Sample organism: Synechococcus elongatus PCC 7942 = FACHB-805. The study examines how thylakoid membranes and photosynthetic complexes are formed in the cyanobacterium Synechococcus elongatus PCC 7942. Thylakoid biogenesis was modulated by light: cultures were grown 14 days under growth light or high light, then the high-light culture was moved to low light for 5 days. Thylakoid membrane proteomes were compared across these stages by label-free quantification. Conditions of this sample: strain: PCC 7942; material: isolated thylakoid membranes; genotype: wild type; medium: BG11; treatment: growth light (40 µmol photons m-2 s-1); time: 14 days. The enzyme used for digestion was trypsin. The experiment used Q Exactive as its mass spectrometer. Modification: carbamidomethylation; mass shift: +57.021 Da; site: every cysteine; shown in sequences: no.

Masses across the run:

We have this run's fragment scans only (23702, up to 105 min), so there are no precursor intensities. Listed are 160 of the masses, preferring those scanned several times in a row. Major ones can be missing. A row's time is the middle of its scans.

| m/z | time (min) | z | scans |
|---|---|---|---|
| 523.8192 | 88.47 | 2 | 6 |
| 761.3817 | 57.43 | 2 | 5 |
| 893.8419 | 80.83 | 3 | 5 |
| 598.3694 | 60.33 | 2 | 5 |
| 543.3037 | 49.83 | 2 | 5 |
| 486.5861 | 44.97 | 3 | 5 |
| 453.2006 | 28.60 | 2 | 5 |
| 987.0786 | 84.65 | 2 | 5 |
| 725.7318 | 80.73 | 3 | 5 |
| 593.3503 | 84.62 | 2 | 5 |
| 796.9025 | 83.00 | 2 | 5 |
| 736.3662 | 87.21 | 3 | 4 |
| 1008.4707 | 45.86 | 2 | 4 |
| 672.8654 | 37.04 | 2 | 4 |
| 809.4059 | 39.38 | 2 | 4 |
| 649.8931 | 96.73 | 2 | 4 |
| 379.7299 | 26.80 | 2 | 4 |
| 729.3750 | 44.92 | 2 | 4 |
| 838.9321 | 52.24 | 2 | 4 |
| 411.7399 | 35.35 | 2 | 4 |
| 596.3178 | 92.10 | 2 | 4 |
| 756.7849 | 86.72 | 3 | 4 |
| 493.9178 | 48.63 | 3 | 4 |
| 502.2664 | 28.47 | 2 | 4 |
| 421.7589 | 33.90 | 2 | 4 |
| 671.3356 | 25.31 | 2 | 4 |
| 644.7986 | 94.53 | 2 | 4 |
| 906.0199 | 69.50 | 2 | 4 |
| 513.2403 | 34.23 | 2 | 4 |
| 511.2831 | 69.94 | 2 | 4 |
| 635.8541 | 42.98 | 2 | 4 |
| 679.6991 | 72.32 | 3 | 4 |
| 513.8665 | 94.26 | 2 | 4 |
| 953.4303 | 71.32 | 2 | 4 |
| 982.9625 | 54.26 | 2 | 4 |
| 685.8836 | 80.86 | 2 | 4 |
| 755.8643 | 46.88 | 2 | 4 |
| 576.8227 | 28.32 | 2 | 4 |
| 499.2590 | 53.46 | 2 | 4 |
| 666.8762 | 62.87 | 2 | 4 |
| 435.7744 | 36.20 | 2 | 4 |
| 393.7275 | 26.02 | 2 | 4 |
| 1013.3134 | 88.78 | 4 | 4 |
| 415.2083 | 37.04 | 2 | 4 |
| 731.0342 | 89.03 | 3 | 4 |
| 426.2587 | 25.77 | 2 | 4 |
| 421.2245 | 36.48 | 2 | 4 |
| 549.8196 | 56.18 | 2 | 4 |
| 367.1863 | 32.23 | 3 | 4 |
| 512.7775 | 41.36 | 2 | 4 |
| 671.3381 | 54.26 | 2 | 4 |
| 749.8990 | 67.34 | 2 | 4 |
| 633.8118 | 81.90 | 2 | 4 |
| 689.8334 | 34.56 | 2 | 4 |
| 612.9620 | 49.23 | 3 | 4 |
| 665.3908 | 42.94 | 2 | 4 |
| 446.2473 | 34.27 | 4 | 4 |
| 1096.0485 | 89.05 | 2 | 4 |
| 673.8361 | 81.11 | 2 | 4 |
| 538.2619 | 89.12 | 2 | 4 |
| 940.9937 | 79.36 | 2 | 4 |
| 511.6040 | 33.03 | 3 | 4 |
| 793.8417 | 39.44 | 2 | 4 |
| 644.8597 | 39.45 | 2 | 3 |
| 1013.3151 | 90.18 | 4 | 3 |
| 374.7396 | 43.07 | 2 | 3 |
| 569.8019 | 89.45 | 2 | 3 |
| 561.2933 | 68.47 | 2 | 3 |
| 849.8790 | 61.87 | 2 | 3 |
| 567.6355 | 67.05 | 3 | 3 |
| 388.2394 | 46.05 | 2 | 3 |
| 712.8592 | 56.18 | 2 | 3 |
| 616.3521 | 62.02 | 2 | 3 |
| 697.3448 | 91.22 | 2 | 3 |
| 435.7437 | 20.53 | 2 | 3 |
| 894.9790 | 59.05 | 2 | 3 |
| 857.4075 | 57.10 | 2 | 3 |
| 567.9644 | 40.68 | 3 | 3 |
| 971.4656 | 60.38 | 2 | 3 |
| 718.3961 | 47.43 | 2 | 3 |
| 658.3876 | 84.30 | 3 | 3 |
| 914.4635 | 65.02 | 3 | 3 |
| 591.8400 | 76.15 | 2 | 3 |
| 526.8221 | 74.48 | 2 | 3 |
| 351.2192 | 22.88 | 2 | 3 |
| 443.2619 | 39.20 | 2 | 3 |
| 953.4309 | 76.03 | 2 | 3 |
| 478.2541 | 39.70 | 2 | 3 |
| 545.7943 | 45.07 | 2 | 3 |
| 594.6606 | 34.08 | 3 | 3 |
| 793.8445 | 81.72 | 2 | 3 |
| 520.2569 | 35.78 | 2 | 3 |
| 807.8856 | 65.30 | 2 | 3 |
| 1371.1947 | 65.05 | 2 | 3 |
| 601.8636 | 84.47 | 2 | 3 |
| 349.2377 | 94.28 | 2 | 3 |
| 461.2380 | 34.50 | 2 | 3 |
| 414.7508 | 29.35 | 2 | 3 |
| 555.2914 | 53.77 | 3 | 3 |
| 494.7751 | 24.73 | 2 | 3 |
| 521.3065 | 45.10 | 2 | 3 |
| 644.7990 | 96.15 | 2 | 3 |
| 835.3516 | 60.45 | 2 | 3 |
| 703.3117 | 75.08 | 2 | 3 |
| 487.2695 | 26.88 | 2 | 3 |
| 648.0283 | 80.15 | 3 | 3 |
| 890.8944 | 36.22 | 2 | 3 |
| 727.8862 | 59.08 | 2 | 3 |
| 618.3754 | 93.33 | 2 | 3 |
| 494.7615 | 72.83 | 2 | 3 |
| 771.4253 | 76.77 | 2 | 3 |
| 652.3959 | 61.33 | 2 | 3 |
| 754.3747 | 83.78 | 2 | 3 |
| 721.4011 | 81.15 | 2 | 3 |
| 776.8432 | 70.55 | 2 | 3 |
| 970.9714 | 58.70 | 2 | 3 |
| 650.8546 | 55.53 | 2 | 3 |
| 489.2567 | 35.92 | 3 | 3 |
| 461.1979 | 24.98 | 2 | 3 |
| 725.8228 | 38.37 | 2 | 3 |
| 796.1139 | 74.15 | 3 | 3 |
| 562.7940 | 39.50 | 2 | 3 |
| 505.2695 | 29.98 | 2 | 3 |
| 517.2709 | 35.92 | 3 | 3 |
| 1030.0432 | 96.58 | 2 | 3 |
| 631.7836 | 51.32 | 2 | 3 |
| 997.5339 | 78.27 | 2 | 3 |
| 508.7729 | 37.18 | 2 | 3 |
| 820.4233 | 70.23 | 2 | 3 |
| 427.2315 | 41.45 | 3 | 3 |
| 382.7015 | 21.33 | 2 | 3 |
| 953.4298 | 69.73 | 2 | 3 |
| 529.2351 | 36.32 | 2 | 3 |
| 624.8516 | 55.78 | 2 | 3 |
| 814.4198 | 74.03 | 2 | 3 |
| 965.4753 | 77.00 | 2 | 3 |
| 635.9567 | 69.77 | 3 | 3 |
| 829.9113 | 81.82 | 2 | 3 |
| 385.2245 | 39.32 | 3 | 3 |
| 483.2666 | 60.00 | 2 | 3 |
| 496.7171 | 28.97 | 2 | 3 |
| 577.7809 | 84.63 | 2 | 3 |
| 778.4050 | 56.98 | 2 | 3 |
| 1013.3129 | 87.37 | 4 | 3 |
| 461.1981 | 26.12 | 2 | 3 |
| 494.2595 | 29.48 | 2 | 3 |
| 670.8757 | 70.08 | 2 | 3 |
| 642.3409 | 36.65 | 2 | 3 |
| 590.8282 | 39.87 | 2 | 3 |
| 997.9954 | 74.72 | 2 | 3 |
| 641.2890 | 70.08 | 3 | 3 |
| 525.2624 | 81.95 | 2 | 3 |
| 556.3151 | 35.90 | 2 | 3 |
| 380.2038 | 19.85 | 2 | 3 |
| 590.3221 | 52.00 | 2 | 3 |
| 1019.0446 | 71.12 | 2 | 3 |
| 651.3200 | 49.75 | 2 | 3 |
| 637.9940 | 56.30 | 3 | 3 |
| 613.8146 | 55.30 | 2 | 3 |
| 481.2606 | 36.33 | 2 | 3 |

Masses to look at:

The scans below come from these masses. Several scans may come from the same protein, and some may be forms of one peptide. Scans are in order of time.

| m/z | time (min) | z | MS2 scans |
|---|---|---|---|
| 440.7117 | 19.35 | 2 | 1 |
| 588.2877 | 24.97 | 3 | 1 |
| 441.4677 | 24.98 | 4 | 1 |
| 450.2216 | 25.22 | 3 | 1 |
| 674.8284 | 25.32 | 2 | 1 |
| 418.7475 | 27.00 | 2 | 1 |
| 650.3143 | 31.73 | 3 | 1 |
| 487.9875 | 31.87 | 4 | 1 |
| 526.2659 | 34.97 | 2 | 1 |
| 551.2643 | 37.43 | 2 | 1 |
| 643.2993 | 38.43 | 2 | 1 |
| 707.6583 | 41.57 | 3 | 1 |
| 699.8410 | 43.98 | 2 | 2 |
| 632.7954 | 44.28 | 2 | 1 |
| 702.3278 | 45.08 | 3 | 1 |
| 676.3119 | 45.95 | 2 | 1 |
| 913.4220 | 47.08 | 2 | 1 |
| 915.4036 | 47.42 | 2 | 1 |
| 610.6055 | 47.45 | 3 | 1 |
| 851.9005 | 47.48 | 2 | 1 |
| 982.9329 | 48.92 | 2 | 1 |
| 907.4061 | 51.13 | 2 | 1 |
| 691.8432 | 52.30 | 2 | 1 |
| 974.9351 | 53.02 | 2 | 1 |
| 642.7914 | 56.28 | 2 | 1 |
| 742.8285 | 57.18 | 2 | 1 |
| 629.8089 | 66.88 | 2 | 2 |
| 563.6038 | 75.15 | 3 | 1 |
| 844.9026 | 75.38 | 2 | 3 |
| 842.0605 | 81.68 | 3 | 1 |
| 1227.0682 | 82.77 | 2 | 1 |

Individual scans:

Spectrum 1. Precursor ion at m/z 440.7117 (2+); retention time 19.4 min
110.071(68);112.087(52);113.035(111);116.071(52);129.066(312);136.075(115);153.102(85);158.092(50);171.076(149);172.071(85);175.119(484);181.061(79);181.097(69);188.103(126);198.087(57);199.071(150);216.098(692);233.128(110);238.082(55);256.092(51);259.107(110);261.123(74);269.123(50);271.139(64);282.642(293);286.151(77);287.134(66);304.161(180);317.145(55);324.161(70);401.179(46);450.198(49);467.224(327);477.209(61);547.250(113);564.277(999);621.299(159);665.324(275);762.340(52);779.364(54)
Identified fragments:
175.119,y1
304.161,y2
467.224,y3
564.277,y4
282.642,y4++
665.324,y5
779.364,y6
216.098,b2
317.145,b3
158.092,y1-NH3
286.151,y2-H2O
287.134,y2-NH3
450.198,y3-NH3
547.250,y4-NH3
324.161,y5-H2O++
762.340,y6-NH3
198.087,b2-H2O
199.071,b2-NH3
188.103,a2
233.128,int(PY-CO)
261.123,int(PY)
112.087,imm. R-NH3
136.075,imm. Y
Proposed sequence: TNTPYER (0.99)
Source protein: Glutamine synthetase (Synpcc7942_2156, Q31L83)

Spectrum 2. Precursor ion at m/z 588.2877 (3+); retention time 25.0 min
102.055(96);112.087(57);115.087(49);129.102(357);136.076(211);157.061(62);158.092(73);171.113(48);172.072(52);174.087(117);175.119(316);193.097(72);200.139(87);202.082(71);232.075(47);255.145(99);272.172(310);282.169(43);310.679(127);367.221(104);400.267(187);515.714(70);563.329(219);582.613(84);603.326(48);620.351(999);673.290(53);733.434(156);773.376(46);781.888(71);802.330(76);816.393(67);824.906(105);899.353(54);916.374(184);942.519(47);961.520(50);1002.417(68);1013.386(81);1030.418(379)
Identified fragments:
175.119,y1
272.172,y2
400.267,y3
563.329,y4
282.169,y4++
620.351,y5
310.679,y5++
733.434,y6
367.221,y6++
961.520,y9
824.906,y15++
202.082,b2
673.290,b6
802.330,b7
916.374,b9
1030.418,b10
515.714,b10++
158.092,y1-NH3
255.145,y2-NH3
603.326,y5-NH3
816.393,y15-NH3++
899.353,b9-NH3
1013.386,b10-NH3
174.087,a2
1002.417,a10
582.613,p-NH3+++
171.113,int(LG)
172.072,int(GN)
102.055,imm. E
112.087,imm. R-NH3
136.076,imm. Y
Proposed sequence: NSGREEEGGNLGYKPR (0.99)
Source protein: Glutamine synthetase (Synpcc7942_2156, Q31L83)

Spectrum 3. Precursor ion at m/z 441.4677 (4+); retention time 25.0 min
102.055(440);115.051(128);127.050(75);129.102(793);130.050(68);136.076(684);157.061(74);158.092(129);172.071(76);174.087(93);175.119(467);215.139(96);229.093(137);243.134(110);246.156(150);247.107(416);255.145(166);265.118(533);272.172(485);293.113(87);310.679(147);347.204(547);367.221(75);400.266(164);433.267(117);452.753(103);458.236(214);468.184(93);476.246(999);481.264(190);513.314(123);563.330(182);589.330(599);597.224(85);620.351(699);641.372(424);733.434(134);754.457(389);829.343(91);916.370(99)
The same neutral mass as scan 2, at another charge and at about the same time. Shared peaks include scan 2's y1, y2, y3, y4, y5, y5++, y6 and y6++.
Identified fragments:
175.119,y1
272.172,y2
400.266,y3
563.330,y4
620.351,y5
310.679,y5++
733.434,y6
367.221,y6++
452.753,y8++
481.264,y9++
916.370,b9
158.092,y1-NH3
255.145,y2-NH3
174.087,a2
229.093,int(GGN)
102.055,imm. E
136.076,imm. Y
Proposed sequence: NSGREEEGGNLGYKPR (0.99)
Source protein: Glutamine synthetase (Synpcc7942_2156, Q31L83)

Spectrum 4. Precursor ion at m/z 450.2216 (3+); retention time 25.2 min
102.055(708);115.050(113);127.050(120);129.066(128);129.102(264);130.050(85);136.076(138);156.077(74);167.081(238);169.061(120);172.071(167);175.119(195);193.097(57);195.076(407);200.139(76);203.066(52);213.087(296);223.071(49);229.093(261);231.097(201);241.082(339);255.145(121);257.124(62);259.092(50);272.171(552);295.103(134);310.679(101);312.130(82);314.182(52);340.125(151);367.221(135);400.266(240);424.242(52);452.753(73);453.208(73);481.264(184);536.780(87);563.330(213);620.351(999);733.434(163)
Relative to scan 2, this peptide measures about 414.20 Da lighter. The peaks in common include that scan's y1, y2, y3, y4, y5, y5++, y6 and y6++. Shifted by that mass: scan 2's b6 to 259.092 (b2 here).
Identified fragments:
175.119,y1
272.171,y2
400.266,y3
563.330,y4
620.351,y5
310.679,y5++
733.434,y6
367.221,y6++
424.242,y7++
452.753,y8++
481.264,y9++
259.092,b2
255.145,y2-NH3
536.780,y10-H2O++
241.082,b2-H2O
102.055,a1
231.097,a2
115.050,int(GG)
172.071,int(GN)
229.093,int(GGN)
136.076,imm. Y
Proposed sequence: EEEGGNLGYKPR (0.99)
Source protein: Glutamine synthetase (Synpcc7942_2156, Q31L83)

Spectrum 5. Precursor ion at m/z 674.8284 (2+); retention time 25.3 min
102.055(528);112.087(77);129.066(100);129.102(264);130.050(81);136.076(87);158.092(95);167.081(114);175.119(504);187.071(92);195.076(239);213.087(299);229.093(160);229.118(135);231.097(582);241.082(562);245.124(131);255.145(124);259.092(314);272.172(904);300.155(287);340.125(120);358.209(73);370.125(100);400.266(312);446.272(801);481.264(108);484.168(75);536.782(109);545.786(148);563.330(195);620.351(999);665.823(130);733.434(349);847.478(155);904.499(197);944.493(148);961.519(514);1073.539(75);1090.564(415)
The same neutral mass as scan 4, in a different charge state and at about the same time. Recurring here: scan 4's b2, y1, y2, y3, y4, y5, y6 and y9++.
Identified fragments:
175.119,y1
272.172,y2
400.266,y3
563.330,y4
620.351,y5
733.434,y6
847.478,y7
904.499,y8
961.519,y9
481.264,y9++
1090.564,y10
545.786,y10++
259.092,b2
158.092,y1-NH3
255.145,y2-NH3
944.493,y9-NH3
1073.539,y10-NH3
536.782,y10-H2O++
241.082,b2-H2O
370.125,b3-H2O
484.168,b5-H2O
102.055,a1
231.097,a2
665.823,p-H2O++
187.071,int(EG)
229.093,int(GGN)
112.087,imm. R-NH3
136.076,imm. Y
Proposed sequence: EEEGGNLGYKPR (0.99)
Source protein: Glutamine synthetase (Synpcc7942_2156, Q31L83)

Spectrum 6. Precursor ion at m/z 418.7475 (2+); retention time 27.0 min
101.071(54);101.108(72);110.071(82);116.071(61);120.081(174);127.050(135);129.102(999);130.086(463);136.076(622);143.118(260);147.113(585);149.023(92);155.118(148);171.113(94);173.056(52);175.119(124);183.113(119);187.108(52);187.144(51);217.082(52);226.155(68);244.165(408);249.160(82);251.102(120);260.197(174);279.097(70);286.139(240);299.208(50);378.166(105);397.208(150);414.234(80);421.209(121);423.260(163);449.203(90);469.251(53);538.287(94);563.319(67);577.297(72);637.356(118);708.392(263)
Identified fragments:
147.113,y1
260.197,y2
423.260,y3
538.287,y4
637.356,y5
708.392,y6
299.208,b3
414.234,b4
577.297,b5
129.102,y1-H2O
130.086,y1-NH3
183.113,b2-NH3
397.208,b4-NH3
101.108,a1
143.118,int(AV-CO)
171.113,int(AV)
251.102,int(DY-CO)
279.097,int(DY)
286.139,int(AVD)
378.166,int(VDY)
449.203,int(AVDY)
136.076,imm. Y
Proposed sequence: KAVDYLK (0.99)
Source protein: Glutamine synthetase (Synpcc7942_2156, Q31L83)

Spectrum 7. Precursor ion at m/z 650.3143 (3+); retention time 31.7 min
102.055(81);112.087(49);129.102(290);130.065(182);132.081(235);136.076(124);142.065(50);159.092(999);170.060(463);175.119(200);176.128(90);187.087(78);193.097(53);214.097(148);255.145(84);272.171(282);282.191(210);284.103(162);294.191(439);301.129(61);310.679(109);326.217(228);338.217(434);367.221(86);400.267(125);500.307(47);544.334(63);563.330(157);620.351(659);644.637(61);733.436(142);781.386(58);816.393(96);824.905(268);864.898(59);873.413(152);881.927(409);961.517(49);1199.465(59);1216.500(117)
Against scan 3, the neutral mass is about 186.08 Da heavier. Recurring here: scan 3's y1, y2, y3, y4, y5, y5++, y6 and y6++.
Identified fragments:
175.119,y1
272.171,y2
400.267,y3
563.330,y4
620.351,y5
310.679,y5++
733.436,y6
367.221,y6++
961.517,y9
781.386,y14++
824.905,y15++
881.927,y16++
301.129,b2
1216.500,b11
255.145,y2-NH3
816.393,y15-NH3++
873.413,y16-NH3++
284.103,b2-NH3
1199.465,b11-NH3
644.637,p-NH3+++
102.055,imm. E
112.087,imm. R-NH3
136.076,imm. Y
159.092,imm. W
Proposed sequence: WNSGREEEGGNLGYKPR (0.99)
Source protein: Glutamine synthetase (Synpcc7942_2156, Q31L83)

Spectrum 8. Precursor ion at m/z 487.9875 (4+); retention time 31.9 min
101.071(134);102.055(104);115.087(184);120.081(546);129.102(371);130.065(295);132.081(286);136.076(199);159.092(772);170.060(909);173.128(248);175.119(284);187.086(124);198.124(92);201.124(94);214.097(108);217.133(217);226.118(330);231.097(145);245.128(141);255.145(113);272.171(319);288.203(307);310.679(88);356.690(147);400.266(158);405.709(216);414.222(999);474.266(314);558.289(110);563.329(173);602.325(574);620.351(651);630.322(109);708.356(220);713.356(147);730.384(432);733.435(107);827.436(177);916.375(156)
Same neutral mass as scan 7, in a different charge state and at about the same time. Recurring here: that scan's y1, y2, y3, y4, y5, y5++ and y6.
Identified fragments:
175.119,y1
272.171,y2
400.266,y3
563.329,y4
620.351,y5
310.679,y5++
733.435,y6
255.145,y2-NH3
102.055,imm. E
136.076,imm. Y
159.092,imm. W
Proposed sequence: WNSGREEEGGNLGYKPR (0.90)
Source protein: Glutamine synthetase (Synpcc7942_2156, Q31L83)

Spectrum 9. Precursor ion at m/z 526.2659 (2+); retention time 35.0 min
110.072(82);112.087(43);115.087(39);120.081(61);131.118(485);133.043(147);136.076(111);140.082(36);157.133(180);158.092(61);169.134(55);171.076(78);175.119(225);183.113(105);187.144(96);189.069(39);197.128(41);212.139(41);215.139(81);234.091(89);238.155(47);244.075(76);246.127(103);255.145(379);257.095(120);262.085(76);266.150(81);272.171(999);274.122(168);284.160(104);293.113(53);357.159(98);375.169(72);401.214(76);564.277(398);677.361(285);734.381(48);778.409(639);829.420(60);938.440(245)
Identified fragments:
175.119,y1
272.171,y2
401.214,y3
564.277,y4
677.361,y5
778.409,y6
938.440,y7
274.122,b2
375.169,b3
158.092,y1-NH3
255.145,y2-NH3
357.159,b3-H2O
246.127,a2
187.144,int(TI-CO)
197.128,int(TI-H2O)
215.139,int(TI)
234.091,int(CT-CO)
244.075,int(CT-H2O)
262.085,int(CT)
293.113,int(YE)
112.087,imm. R-NH3
133.043,imm. C(cam)
136.076,imm. Y
Proposed sequence: ICTIYEPR (0.99)
Source protein: Glutamine synthetase (Synpcc7942_2156, Q31L83)

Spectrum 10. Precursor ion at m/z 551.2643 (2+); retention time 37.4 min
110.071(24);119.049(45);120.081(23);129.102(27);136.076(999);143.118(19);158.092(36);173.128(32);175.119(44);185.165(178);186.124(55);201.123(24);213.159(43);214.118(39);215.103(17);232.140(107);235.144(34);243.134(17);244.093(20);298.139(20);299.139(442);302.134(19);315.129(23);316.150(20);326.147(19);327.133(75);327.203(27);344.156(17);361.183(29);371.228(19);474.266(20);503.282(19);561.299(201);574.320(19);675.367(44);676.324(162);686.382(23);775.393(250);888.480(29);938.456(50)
Identified fragments:
175.119,y1
232.140,y2
361.183,y3
474.266,y4
561.299,y5
676.324,y6
775.393,y7
938.456,y8
327.133,b2
158.092,y1-NH3
344.156,y3-NH3
299.139,a2
173.128,int(SI-CO)
201.123,int(SI)
215.103,int(VD)
243.134,int(IE)
298.139,int(DSI-H2O)
302.134,int(VDS)
316.150,int(DSI)
136.076,imm. Y
Proposed sequence: YYVDSIEGR (0.99)
Source protein: Glutamine synthetase (Synpcc7942_2156, Q31L83)

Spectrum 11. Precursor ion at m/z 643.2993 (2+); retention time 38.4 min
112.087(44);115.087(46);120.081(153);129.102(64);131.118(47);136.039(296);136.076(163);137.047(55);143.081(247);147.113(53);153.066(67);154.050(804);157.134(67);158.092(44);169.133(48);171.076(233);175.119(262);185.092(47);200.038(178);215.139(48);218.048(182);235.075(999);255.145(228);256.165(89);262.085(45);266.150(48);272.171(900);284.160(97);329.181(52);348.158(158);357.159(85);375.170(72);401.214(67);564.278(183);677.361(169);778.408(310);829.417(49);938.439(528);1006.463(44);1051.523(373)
Relative to scan 9, this peptide measures about 234.07 Da heavier. The peaks in common include that scan's y1, y2, y3, y4, y5, y6 and y7.
Identified fragments:
175.119,y1
272.171,y2
401.214,y3
564.278,y4
677.361,y5
778.408,y6
938.439,y7
1051.523,y8
235.075,b2
348.158,b3
158.092,y1-NH3
255.145,y2-NH3
171.076,b2-CH4SO
284.160,b3-CH4SO
215.139,int(TI)
262.085,int(CT)
357.159,int(ICT-H2O)
375.170,int(ICT)
112.087,imm. R-NH3
136.076,imm. Y
Proposed sequence: SM[Oxidation]ICTIYEPR (0.99)
Source protein: Glutamine synthetase (Synpcc7942_2156, Q31L83)

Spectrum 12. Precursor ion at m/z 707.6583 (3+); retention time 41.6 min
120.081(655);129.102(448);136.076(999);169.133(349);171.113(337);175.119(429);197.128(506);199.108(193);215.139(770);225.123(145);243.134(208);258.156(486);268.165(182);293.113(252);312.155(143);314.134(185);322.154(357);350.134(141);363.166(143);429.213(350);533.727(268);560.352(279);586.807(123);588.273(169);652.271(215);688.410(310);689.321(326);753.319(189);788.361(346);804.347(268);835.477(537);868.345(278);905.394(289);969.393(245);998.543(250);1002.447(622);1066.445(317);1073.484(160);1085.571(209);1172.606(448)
Identified fragments:
175.119,y1
322.154,y2
652.271,y5
753.319,y6
868.345,y7
969.393,y8
1066.445,y9
533.727,y9++
788.361,b6
258.156,y2-CH4SO
588.273,y5-CH4SO
689.321,y6-CH4SO
804.347,y7-CH4SO
905.394,y8-CH4SO
1002.447,y9-CH4SO
1073.484,y10-CH4SO
268.165,int(PVA)
314.134,int(PTD)
350.134,int(EGY)
120.081,imm. F
136.076,imm. Y
Proposed sequence: YKEGYFPVAPTDTSQDM[Oxidation]R (0.90)
Source protein: Glutamine synthetase (Synpcc7942_2156, Q31L83)

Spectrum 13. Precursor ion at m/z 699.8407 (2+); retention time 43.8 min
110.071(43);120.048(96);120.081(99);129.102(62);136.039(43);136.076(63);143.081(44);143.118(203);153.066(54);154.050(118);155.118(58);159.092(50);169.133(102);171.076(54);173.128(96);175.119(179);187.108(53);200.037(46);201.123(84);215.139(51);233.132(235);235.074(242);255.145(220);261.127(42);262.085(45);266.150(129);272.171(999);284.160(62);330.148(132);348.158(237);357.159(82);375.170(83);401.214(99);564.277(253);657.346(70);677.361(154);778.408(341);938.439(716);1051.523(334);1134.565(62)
Against scan 11, this peptide measures about 113.08 Da heavier. Shared peaks include scan 11's y1, y2, y3, y4, y5, y6, y7 and y8. Shifted by that mass: scan 11's b2 to 348.158 (b3 here).
Identified fragments:
175.119,y1
272.171,y2
401.214,y3
564.277,y4
677.361,y5
778.408,y6
938.439,y7
1051.523,y8
201.123,b2
348.158,b3
255.145,y2-NH3
1134.565,y9-CH4SO
284.160,b3-CH4SO
330.148,b3-H2O
173.128,a2
215.139,int(TI)
233.132,int(M[Oxidation]I-CO)
235.074,int(SM[Oxidation])
261.127,int(M[Oxidation]I)
262.085,int(CT)
357.159,int(ICT-H2O)
375.170,int(ICT)
136.076,imm. Y
Proposed sequence: LSM[Oxidation]ICTIYEPR (0.99)
Source protein: Glutamine synthetase (Synpcc7942_2156, Q31L83)

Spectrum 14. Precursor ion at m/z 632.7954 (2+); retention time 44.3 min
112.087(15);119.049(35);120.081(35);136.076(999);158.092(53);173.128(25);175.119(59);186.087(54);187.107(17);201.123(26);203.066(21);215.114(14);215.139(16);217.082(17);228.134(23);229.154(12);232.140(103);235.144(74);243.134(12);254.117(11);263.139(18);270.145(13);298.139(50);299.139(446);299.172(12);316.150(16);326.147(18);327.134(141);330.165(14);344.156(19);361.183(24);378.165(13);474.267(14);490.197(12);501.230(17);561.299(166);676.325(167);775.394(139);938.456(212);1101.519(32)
Against scan 10, the neutral mass is about 163.06 Da heavier. The peaks in common include scan 10's y1, y2, y3, y4, y5, y6, y7 and y8.
Identified fragments:
175.119,y1
232.140,y2
361.183,y3
474.267,y4
561.299,y5
676.325,y6
775.394,y7
938.456,y8
1101.519,y9
327.134,b2
490.197,b3
158.092,y1-NH3
215.114,y2-NH3
344.156,y3-NH3
299.139,a2
173.128,int(SI-CO)
201.123,int(SI)
203.066,int(DS)
215.139,int(IE-CO)
235.144,int(YV-CO)
243.134,int(IE)
263.139,int(YV)
298.139,int(DSI-H2O)
316.150,int(DSI)
330.165,int(SIE)
378.165,int(YVD)
112.087,imm. R-NH3
136.076,imm. Y
Proposed sequence: YYYVDSIEGR (0.99)
Source protein: Glutamine synthetase (Synpcc7942_2156, Q31L83)

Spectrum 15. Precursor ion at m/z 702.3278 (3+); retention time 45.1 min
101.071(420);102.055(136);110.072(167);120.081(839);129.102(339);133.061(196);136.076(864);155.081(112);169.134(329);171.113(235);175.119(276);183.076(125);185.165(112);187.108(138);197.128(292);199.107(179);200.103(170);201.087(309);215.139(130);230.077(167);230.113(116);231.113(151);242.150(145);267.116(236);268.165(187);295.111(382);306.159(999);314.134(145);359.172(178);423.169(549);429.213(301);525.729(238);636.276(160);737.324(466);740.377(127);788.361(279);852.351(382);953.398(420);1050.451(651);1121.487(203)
Relative to scan 12, this peptide measures about 15.99 Da lighter. The peaks in common include scan 12's b6 and y1. Moved by the same mass: that scan's y2 to 306.159, y5 to 636.276, y6 to 737.324, y7 to 852.351, y8 to 953.398.
Identified fragments:
175.119,y1
306.159,y2
636.276,y5
737.324,y6
852.351,y7
953.398,y8
1050.451,y9
525.729,y9++
1121.487,y10
788.361,b6
169.134,int(PV-CO)
171.113,int(VA)
197.128,int(PV)
199.107,int(PT)
268.165,int(PVA)
314.134,int(PTD)
101.071,imm. Q
102.055,imm. E
120.081,imm. F
136.076,imm. Y
Proposed sequence: YKEGYFPVAPTDTSQDMR (0.99)
Source protein: Glutamine synthetase (Synpcc7942_2156, Q31L83)

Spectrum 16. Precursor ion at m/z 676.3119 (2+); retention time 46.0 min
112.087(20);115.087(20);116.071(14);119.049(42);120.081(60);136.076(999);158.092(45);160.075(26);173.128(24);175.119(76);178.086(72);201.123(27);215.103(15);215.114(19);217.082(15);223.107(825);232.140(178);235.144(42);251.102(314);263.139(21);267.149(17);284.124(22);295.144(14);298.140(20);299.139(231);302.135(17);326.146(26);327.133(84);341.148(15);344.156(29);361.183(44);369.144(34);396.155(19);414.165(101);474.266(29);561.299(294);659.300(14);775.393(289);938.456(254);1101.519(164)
Compared with scan 14, the neutral mass is about 87.03 Da heavier. Shared peaks include scan 14's y1, y2, y3, y4, y5, y7, y8 and y9. Shifted by that mass: scan 14's b2 to 414.165 (b3 here).
Identified fragments:
175.119,y1
232.140,y2
361.183,y3
474.266,y4
561.299,y5
775.393,y7
938.456,y8
1101.519,y9
251.102,b2
414.165,b3
158.092,y1-NH3
215.114,y2-NH3
344.156,y3-NH3
659.300,y6-NH3
396.155,b3-H2O
223.107,a2
173.128,int(SI-CO)
201.123,int(SI)
215.103,int(VD)
235.144,int(YV-CO)
263.139,int(YV)
284.124,int(VDS-H2O)
299.139,int(YY-CO)
302.135,int(VDS)
327.133,int(YY)
112.087,imm. R-NH3
136.076,imm. Y
Proposed sequence: SYYYVDSIEGR (0.99)
Source protein: Glutamine synthetase (Synpcc7942_2156, Q31L83)

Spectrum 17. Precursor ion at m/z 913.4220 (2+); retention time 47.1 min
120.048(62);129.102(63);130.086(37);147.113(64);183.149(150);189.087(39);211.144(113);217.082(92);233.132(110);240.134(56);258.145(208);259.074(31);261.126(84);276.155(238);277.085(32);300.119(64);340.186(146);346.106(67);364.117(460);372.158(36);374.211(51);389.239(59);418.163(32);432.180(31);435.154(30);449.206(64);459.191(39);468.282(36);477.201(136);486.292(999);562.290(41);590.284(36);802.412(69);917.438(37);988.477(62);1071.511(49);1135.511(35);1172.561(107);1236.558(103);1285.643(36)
Identified fragments:
147.113,y1
276.155,y2
389.239,y3
486.292,y4
802.412,y7
917.438,y8
988.477,y9
1135.511,y10
1236.558,y11
217.082,b2
364.117,b3
477.201,b4
590.284,b5
129.102,y1-H2O
130.086,y1-NH3
258.145,y2-H2O
468.282,y4-H2O
1071.511,y10-CH4SO
1172.561,y11-CH4SO
1285.643,y12-CH4SO
300.119,b3-CH4SO
346.106,b3-H2O
459.191,b4-H2O
189.087,a2
449.206,a4
562.290,a5
183.149,int(PI-CO)
211.144,int(PI)
233.132,int(M[Oxidation]L-CO)
259.074,int(EM[Oxidation]-H2O)
261.126,int(M[Oxidation]L)
277.085,int(EM[Oxidation])
340.186,int(PIE)
374.211,int(M[Oxidation]LL)
435.154,int(TM[Oxidation]AD)
Proposed sequence: SEM[Oxidation]LLTM[Oxidation]ADCGVPIEK (0.99)
Source protein: Glutamine synthetase (Synpcc7942_2156, Q31L83)

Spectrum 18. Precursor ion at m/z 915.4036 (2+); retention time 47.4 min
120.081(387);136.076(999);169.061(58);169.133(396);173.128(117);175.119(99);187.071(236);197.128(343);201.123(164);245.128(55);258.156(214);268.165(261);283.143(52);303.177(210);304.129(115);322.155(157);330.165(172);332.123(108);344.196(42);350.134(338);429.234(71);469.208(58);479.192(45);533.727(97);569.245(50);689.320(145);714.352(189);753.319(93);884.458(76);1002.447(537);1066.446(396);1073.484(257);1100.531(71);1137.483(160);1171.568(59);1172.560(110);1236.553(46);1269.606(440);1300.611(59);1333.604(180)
Relative to scan 12, this peptide measures about 291.16 Da lighter. Shared peaks include that scan's y1, y2, y6, y9 and y9++.
Identified fragments:
175.119,y1
322.155,y2
753.319,y6
1066.446,y9
533.727,y9++
1137.483,y10
569.245,y10++
1236.553,y11
1333.604,y12
187.071,b2
350.134,b3
258.156,y2-CH4SO
689.320,y6-CH4SO
1002.447,y9-CH4SO
1073.484,y10-CH4SO
1172.560,y11-CH4SO
1269.606,y12-CH4SO
169.061,b2-H2O
332.123,b3-H2O
479.192,b4-H2O
169.133,int(PV-CO)
197.128,int(PV)
245.128,int(FP)
268.165,int(PVA)
344.196,int(FPV)
120.081,imm. F
136.076,imm. Y
Proposed sequence: EGYFPVAPTDTSQDM[Oxidation]R (0.99)
Source protein: Glutamine synthetase (Synpcc7942_2156, Q31L83)

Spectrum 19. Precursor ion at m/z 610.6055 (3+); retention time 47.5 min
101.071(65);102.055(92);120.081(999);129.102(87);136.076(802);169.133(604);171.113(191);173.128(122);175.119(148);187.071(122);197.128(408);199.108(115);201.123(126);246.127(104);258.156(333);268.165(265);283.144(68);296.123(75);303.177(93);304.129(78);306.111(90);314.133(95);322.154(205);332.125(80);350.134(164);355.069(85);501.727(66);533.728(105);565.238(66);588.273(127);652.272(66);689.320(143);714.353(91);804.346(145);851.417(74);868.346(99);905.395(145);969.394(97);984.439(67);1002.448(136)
Same neutral mass as scan 18, in a different charge state and at about the same time. The peaks in common include that scan's b2, b3, y1, y2 and y9++.
Identified fragments:
175.119,y1
322.154,y2
565.238,y4
652.272,y5
868.346,y7
969.394,y8
533.728,y9++
187.071,b2
350.134,b3
258.156,y2-CH4SO
588.273,y5-CH4SO
689.320,y6-CH4SO
804.346,y7-CH4SO
905.395,y8-CH4SO
1002.448,y9-CH4SO
501.727,y9-CH4SO++
332.125,b3-H2O
102.055,a1
169.133,int(PV-CO)
171.113,int(VA)
197.128,int(PV)
199.108,int(PT)
268.165,int(PVA)
296.123,int(PTD-H2O)
314.133,int(PTD)
101.071,imm. Q
120.081,imm. F
136.076,imm. Y
Proposed sequence: EGYFPVAPTDTSQDM[Oxidation]R (0.99)
Source protein: Glutamine synthetase (Synpcc7942_2156, Q31L83)

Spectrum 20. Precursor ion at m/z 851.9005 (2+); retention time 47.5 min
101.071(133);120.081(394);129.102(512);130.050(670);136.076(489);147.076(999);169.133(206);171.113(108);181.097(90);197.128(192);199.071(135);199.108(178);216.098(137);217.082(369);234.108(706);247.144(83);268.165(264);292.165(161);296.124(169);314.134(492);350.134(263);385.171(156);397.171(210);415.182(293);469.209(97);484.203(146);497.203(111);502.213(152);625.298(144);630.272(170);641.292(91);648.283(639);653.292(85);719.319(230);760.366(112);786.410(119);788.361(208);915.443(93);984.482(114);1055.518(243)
Compared with scan 15, the neutral mass is about 402.18 Da lighter. Shared peaks include scan 15's b6. Shifted by that mass: scan 15's y5 to 234.108 (y2 here), y9 to 648.283 (y6 here), y10 to 719.319 (y7 here).
Identified fragments:
147.076,y1
234.108,y2
648.283,y6
719.319,y7
915.443,y9
292.165,b2
641.292,b5
788.361,b6
984.482,b8
1055.518,b9
130.050,y1-NH3
216.098,y2-H2O
217.082,y2-NH3
630.272,y6-H2O
760.366,a6
169.133,int(PV-CO)
171.113,int(VA)
181.097,int(PT-H2O)
197.128,int(PV)
199.108,int(PT)
268.165,int(PVA)
296.124,int(PTD-H2O)
314.134,int(PTD)
350.134,int(EGY)
385.171,int(APTD)
415.182,int(PTDT)
497.203,int(EGYF)
502.213,int(PTDTS)
101.071,imm. Q
120.081,imm. F
136.076,imm. Y
Proposed sequence: YKEGYFPVAPTDTSQ (0.99)
Source protein: Glutamine synthetase (Synpcc7942_2156, Q31L83)

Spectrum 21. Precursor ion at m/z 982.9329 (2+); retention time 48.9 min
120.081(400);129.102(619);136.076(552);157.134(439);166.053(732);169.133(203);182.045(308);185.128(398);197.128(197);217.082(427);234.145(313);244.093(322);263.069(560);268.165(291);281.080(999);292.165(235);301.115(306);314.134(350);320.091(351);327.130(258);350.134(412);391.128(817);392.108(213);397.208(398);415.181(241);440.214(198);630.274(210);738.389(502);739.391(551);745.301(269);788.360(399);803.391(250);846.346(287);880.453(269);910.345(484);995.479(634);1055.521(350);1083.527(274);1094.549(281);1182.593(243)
Relative to scan 12, the neutral mass is about 156.10 Da lighter. The peaks in common include that scan's b6. Shifted by that mass: scan 12's y2 to 166.053 (y1 here), y9 to 910.345 (y8 here).
Identified fragments:
166.053,y1
281.080,y2
910.345,y8
292.165,b2
788.360,b6
1055.521,b9
217.082,y2-CH4SO
263.069,y2-H2O
391.128,y3-H2O
392.108,y3-NH3
846.346,y8-CH4SO
268.165,int(PVA)
314.134,int(PTD)
350.134,int(EGY)
415.181,int(PTDT)
630.274,int(PTDTSQ)
120.081,imm. F
136.076,imm. Y
Proposed sequence: YKEGYFPVAPTDTSQDM[Oxidation] (0.90)
Source protein: Glutamine synthetase (Synpcc7942_2156, Q31L83)

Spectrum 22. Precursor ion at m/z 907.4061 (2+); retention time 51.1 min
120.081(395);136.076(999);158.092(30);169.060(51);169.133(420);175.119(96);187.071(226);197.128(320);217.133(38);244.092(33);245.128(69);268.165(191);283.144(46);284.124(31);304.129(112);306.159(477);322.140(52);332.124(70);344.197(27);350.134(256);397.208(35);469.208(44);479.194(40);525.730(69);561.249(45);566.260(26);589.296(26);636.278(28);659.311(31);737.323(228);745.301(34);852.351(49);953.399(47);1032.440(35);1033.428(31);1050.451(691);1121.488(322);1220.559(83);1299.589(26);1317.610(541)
Against scan 18, this peptide measures about 15.99 Da lighter. The peaks in common include that scan's b2, b3 and y1. Moved by the same mass, divided by the ion's charge: that scan's y2 to 306.159, y6 to 737.323, y9 to 1050.451, y9++ to 525.730, y10 to 1121.488.
Identified fragments:
175.119,y1
306.159,y2
636.278,y5
737.323,y6
852.351,y7
953.399,y8
1050.451,y9
525.730,y9++
1121.488,y10
561.249,y10++
1220.559,y11
1317.610,y12
659.311,y12++
187.071,b2
350.134,b3
158.092,y1-NH3
1032.440,y9-H2O
1033.428,y9-NH3
1299.589,y12-H2O
169.060,b2-H2O
332.124,b3-H2O
479.194,b4-H2O
322.140,a3
169.133,int(PV-CO)
197.128,int(PV)
217.133,int(FP-CO)
244.092,int(QD)
245.128,int(FP)
268.165,int(PVA)
344.197,int(FPV)
120.081,imm. F
136.076,imm. Y
Proposed sequence: EGYFPVAPTDTSQDMR (0.99)
Source protein: Glutamine synthetase (Synpcc7942_2156, Q31L83)

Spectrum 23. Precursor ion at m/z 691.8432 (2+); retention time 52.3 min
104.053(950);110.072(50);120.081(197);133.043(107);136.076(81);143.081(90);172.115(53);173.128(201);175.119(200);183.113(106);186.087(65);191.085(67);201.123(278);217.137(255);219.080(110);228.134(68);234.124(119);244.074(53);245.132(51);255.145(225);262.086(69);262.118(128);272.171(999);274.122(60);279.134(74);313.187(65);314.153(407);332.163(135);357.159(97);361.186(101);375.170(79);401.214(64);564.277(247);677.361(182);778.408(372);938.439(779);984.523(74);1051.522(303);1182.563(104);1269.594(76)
Relative to scan 13, the neutral mass is about 15.99 Da lighter. The peaks in common include scan 13's y1, y2, y3, y4, y5, y6, y7 and y8. Moved by the same mass: scan 13's b3 to 332.163.
Identified fragments:
175.119,y1
272.171,y2
401.214,y3
564.277,y4
677.361,y5
778.408,y6
938.439,y7
1051.522,y8
1182.563,y9
1269.594,y10
201.123,b2
332.163,b3
255.145,y2-NH3
183.113,b2-H2O
314.153,b3-H2O
173.128,a2
191.085,int(SM-CO)
217.137,int(MI-CO)
219.080,int(SM)
244.074,int(CT-H2O)
245.132,int(MI)
262.086,int(CT)
274.122,int(IC)
357.159,int(ICT-H2O)
375.170,int(ICT)
104.053,imm. M
133.043,imm. C(cam)
136.076,imm. Y
Proposed sequence: LSMICTIYEPR (0.99)
Source protein: Glutamine synthetase (Synpcc7942_2156, Q31L83)

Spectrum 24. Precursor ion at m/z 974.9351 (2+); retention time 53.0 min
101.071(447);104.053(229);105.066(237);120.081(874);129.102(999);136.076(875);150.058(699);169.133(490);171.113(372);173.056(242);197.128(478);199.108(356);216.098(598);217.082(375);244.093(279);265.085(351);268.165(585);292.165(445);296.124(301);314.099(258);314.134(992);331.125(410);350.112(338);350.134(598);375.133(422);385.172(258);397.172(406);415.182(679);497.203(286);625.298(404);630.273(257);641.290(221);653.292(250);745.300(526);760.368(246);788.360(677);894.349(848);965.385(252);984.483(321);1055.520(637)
Compared with scan 21, the neutral mass is about 16.00 Da lighter. The peaks in common include that scan's b2, b6 and b9. Shifted by that mass: that scan's y1 to 150.058, y2 to 265.085, y8 to 894.349.
Identified fragments:
150.058,y1
265.085,y2
894.349,y8
965.385,y9
292.165,b2
641.290,b5
788.360,b6
984.483,b8
1055.520,b9
375.133,y3-H2O
760.368,a6
268.165,int(PVA)
296.124,int(PTD-H2O)
314.134,int(PTD)
331.125,int(SQD)
350.134,int(EGY)
385.172,int(APTD)
415.182,int(PTDT)
497.203,int(EGYF)
630.273,int(PTDTSQ)
101.071,imm. Q
104.053,imm. M
120.081,imm. F
136.076,imm. Y
Proposed sequence: YKEGYFPVAPTDTSQDM (0.90)
Source protein: Glutamine synthetase (Synpcc7942_2156, Q31L83)

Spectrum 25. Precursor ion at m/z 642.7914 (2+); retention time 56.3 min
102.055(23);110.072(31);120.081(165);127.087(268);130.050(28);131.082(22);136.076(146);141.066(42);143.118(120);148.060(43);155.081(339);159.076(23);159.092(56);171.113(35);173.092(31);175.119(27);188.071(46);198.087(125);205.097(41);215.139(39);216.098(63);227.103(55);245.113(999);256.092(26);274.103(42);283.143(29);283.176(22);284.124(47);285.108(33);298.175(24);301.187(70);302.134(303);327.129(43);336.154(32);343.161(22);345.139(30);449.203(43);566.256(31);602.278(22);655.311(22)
Identified fragments:
148.060,y1
245.113,y2
302.134,y3
449.203,y4
159.076,b2
216.098,b3
602.278,b7
130.050,y1-H2O
227.103,y2-H2O
284.124,y3-H2O
141.066,b2-H2O
198.087,b3-H2O
655.311,b8-H2O
131.082,a2
127.087,int(GP-CO)
143.118,int(GI-CO)
155.081,int(GP)
171.113,int(GI)
173.092,int(TA)
205.097,int(FG)
256.092,int(GDT-H2O)
274.103,int(GDT)
336.154,int(TAY)
343.161,int(GIGD)
345.139,int(GDTA)
102.055,imm. E
120.081,imm. F
136.076,imm. Y
Proposed sequence: ASGIGDTAYFGPE (0.99)
Source protein: Glutamine synthetase (Synpcc7942_2156, Q31L83)

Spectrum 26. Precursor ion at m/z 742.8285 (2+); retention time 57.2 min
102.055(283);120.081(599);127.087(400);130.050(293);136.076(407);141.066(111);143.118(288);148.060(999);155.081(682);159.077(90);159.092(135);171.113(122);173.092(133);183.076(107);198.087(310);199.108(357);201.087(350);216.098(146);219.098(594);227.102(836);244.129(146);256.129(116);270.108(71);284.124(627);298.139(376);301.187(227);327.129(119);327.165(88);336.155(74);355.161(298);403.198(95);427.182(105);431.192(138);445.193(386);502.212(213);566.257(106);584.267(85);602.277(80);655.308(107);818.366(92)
Against scan 25, this peptide measures about 200.07 Da heavier. Recurring here: scan 25's b2, b3, b7 and y1. Moved by the same mass: that scan's y2 to 445.193 (y4 here), y3 to 502.212 (y5 here).
Identified fragments:
148.060,y1
219.098,y2
445.193,y4
502.212,y5
159.077,b2
216.098,b3
602.277,b7
130.050,y1-H2O
201.087,y2-H2O
427.182,y4-H2O
141.066,b2-H2O
198.087,b3-H2O
584.267,b7-H2O
655.308,b8-H2O
818.366,b9-H2O
127.087,int(GP-CO)
143.118,int(GI-CO)
155.081,int(GP)
171.113,int(GI)
173.092,int(TA)
199.108,int(PE-CO)
227.102,int(PE)
284.124,int(GPE)
298.139,int(PEA)
336.155,int(TAY)
355.161,int(GPEA)
431.192,int(FGPE)
102.055,imm. E
120.081,imm. F
136.076,imm. Y
Proposed sequence: ASGIGDTAYFGPEAE (0.99)
Source protein: Glutamine synthetase (Synpcc7942_2156, Q31L83)

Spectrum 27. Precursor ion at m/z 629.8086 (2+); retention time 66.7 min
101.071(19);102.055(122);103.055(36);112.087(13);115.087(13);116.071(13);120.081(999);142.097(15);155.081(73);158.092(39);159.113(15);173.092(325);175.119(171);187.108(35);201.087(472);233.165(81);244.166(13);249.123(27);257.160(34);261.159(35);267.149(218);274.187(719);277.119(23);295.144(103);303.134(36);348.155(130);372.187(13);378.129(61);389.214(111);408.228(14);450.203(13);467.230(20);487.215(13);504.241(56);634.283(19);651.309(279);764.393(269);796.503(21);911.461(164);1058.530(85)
Identified fragments:
175.119,y1
274.187,y2
389.214,y3
504.241,y4
651.309,y5
764.393,y6
911.461,y7
1058.530,y8
201.087,b2
348.155,b3
158.092,y1-NH3
257.160,y2-NH3
372.187,y3-NH3
487.215,y4-NH3
634.283,y5-NH3
173.092,a2
233.165,int(FI-CO)
249.123,int(EF-CO)
261.159,int(FI)
267.149,int(FF-CO)
277.119,int(EF)
295.144,int(FF)
378.129,int(FDD)
408.228,int(FFI)
102.055,imm. E
112.087,imm. R-NH3
120.081,imm. F
Proposed sequence: AEFFIFDDVR (0.99)
Source protein: Glutamine synthetase (Synpcc7942_2156, Q31L83)

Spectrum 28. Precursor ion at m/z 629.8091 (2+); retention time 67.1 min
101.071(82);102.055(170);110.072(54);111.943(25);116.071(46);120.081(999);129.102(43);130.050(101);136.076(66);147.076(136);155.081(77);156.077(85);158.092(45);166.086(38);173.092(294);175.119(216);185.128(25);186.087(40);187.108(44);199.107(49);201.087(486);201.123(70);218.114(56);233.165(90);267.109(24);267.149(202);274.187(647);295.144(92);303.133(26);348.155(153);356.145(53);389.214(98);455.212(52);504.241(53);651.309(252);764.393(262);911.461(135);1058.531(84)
Same precursor as scan 27 and at about the same time. Shared peaks include that scan's y1, y2, y3, y4, y5, y6, y7 and y8.
Identified fragments:
175.119,y1
274.187,y2
389.214,y3
504.241,y4
651.309,y5
764.393,y6
911.461,y7
1058.531,y8
201.087,b2
348.155,b3
158.092,y1-NH3
173.092,a2
267.149,int(FF-CO)
295.144,int(FF)
102.055,imm. E
120.081,imm. F
Proposed sequence: AEFFIFDDVR (0.99)
Source protein: Glutamine synthetase (Synpcc7942_2156, Q31L83)

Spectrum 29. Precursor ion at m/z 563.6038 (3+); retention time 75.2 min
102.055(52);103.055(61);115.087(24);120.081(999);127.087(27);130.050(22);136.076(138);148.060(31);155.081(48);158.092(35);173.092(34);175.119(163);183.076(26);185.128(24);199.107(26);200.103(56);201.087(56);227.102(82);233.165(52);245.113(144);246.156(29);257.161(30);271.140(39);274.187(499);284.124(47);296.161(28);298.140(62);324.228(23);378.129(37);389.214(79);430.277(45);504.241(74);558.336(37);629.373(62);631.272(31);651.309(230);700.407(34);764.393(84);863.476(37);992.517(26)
Against scan 28, the neutral mass is about 430.19 Da heavier. The peaks in common include that scan's y1, y2, y3, y4, y5 and y6. Shifted by that mass: that scan's b2 to 631.272 (b6 here).
Identified fragments:
175.119,y1
274.187,y2
389.214,y3
504.241,y4
651.309,y5
764.393,y6
631.272,b6
158.092,y1-NH3
257.161,y2-NH3
127.087,int(GP-CO)
155.081,int(GP)
173.092,int(EA-CO)
183.076,int(EA-H2O)
199.107,int(PE-CO)
201.087,int(EA)
227.102,int(PE)
284.124,int(GPE)
298.140,int(PEA)
378.129,int(FDD)
102.055,imm. E
120.081,imm. F
Proposed sequence: FGPEAEFFIFDDVR (0.99)
Source protein: Glutamine synthetase (Synpcc7942_2156, Q31L83)

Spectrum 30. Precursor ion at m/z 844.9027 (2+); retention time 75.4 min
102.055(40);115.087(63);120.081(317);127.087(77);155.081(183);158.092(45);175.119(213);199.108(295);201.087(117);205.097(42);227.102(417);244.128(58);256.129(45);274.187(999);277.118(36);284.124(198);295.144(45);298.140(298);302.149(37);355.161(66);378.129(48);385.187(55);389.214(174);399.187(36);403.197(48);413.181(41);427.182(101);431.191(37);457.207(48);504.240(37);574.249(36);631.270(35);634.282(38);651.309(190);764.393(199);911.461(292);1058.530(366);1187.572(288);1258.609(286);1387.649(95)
The same neutral mass as scan 29, at another charge and at about the same time. Shared peaks include that scan's b6, y1, y2, y3, y4, y5 and y6.
Identified fragments:
175.119,y1
274.187,y2
389.214,y3
504.240,y4
651.309,y5
764.393,y6
911.461,y7
1058.530,y8
1187.572,y9
1258.609,y10
1387.649,y11
205.097,b2
302.149,b3
431.191,b4
631.270,b6
158.092,y1-NH3
634.282,y5-NH3
413.181,b4-H2O
403.197,a4
127.087,int(GP-CO)
155.081,int(GP)
199.108,int(PE-CO)
201.087,int(EA)
227.102,int(PE)
277.118,int(EF)
284.124,int(GPE)
295.144,int(FF)
298.140,int(PEA)
355.161,int(GPEA)
378.129,int(FDD)
427.182,int(PEAE)
574.249,int(PEAEF)
102.055,imm. E
120.081,imm. F
Proposed sequence: FGPEAEFFIFDDVR (0.99)
Source protein: Glutamine synthetase (Synpcc7942_2156, Q31L83)

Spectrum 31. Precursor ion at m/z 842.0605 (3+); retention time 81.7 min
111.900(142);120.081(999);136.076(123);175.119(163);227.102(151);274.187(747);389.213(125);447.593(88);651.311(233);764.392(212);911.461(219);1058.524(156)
Compared with scan 30, the neutral mass is about 835.37 Da heavier. The peaks in common include that scan's y1, y2, y3, y5, y6, y7 and y8.
Identified fragments:
175.119,y1
274.187,y2
389.213,y3
651.311,y5
764.392,y6
911.461,y7
1058.524,y8
227.102,int(PE)
120.081,imm. F
136.076,imm. Y
Proposed sequence: ASGIGDTAYFGPEAEFFIFDDVR (0.90)
Source protein: Glutamine synthetase (Synpcc7942_2156, Q31L83)

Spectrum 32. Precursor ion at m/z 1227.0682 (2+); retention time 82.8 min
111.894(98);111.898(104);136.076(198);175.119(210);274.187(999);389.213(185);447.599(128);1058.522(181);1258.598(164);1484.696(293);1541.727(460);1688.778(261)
Compared with scan 31, the neutral mass is about 71.04 Da lighter. The peaks in common include scan 31's y1, y2, y3 and y8.
Identified fragments:
175.119,y1
274.187,y2
389.213,y3
1058.522,y8
1258.598,y10
1484.696,y12
1541.727,y13
1688.778,y14
136.076,imm. Y
Proposed sequence: SGIGDTAYFGPEAEFFIFDDVR (0.90)
Source protein: Glutamine synthetase (Synpcc7942_2156, Q31L83)

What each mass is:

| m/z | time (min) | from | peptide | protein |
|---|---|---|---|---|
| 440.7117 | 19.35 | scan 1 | TNTPYER | Glutamine synthetase (Q31L83) |
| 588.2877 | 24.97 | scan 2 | NSGREEEGGNLGYKPR | Glutamine synthetase (Q31L83) |
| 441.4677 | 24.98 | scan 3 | NSGREEEGGNLGYKPR | Glutamine synthetase (Q31L83) |
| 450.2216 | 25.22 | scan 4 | EEEGGNLGYKPR | Glutamine synthetase (Q31L83) |
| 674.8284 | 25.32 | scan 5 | EEEGGNLGYKPR | Glutamine synthetase (Q31L83) |
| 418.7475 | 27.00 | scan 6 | KAVDYLK | Glutamine synthetase (Q31L83) |
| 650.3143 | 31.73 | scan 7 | WNSGREEEGGNLGYKPR | Glutamine synthetase (Q31L83) |
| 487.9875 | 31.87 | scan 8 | WNSGREEEGGNLGYKPR | Glutamine synthetase (Q31L83) |
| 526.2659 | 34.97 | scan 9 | ICTIYEPR | Glutamine synthetase (Q31L83) |
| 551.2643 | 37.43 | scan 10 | YYVDSIEGR | Glutamine synthetase (Q31L83) |
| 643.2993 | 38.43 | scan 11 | SM[Oxidation]ICTIYEPR | Glutamine synthetase (Q31L83) |
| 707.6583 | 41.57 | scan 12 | YKEGYFPVAPTDTSQDM[Oxidation]R | Glutamine synthetase (Q31L83) |
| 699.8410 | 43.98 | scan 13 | LSM[Oxidation]ICTIYEPR | Glutamine synthetase (Q31L83) |
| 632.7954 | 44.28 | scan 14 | YYYVDSIEGR | Glutamine synthetase (Q31L83) |
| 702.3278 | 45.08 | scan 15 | YKEGYFPVAPTDTSQDMR | Glutamine synthetase (Q31L83) |
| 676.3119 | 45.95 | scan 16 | SYYYVDSIEGR | Glutamine synthetase (Q31L83) |
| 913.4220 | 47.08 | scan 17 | SEM[Oxidation]LLTM[Oxidation]ADCGVPIEK | Glutamine synthetase (Q31L83) |
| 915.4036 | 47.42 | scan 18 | EGYFPVAPTDTSQDM[Oxidation]R | Glutamine synthetase (Q31L83) |
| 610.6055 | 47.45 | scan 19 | EGYFPVAPTDTSQDM[Oxidation]R | Glutamine synthetase (Q31L83) |
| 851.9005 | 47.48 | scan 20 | YKEGYFPVAPTDTSQ | Glutamine synthetase (Q31L83) |
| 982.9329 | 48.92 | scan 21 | YKEGYFPVAPTDTSQDM[Oxidation] | Glutamine synthetase (Q31L83) |
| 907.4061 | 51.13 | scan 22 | EGYFPVAPTDTSQDMR | Glutamine synthetase (Q31L83) |
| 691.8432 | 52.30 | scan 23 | LSMICTIYEPR | Glutamine synthetase (Q31L83) |
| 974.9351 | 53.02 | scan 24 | YKEGYFPVAPTDTSQDM | Glutamine synthetase (Q31L83) |
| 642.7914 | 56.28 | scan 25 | ASGIGDTAYFGPE | Glutamine synthetase (Q31L83) |
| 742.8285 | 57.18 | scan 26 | ASGIGDTAYFGPEAE | Glutamine synthetase (Q31L83) |
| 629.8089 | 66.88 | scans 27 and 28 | AEFFIFDDVR | Glutamine synthetase (Q31L83) |
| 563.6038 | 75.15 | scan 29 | FGPEAEFFIFDDVR | Glutamine synthetase (Q31L83) |
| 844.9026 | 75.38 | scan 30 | FGPEAEFFIFDDVR | Glutamine synthetase (Q31L83) |
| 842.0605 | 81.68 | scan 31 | ASGIGDTAYFGPEAEFFIFDDVR | Glutamine synthetase (Q31L83) |
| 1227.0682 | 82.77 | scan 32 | SGIGDTAYFGPEAEFFIFDDVR | Glutamine synthetase (Q31L83) |

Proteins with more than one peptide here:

- Scans 1, 2, 3, 4, 5, 6, 7, 8, 9, 10, 11, 12, 13, 14, 15, 16, 17, 18, 19, 20, 21, 22, 23, 24, 25, 26, 27, 28, 29, 30, 31 and 32: 22 peptides of Glutamine synthetase (Synpcc7942_2156, Q31L83). These scans cover residues 88-105, 113-142 and 150-211 of its 473 residues.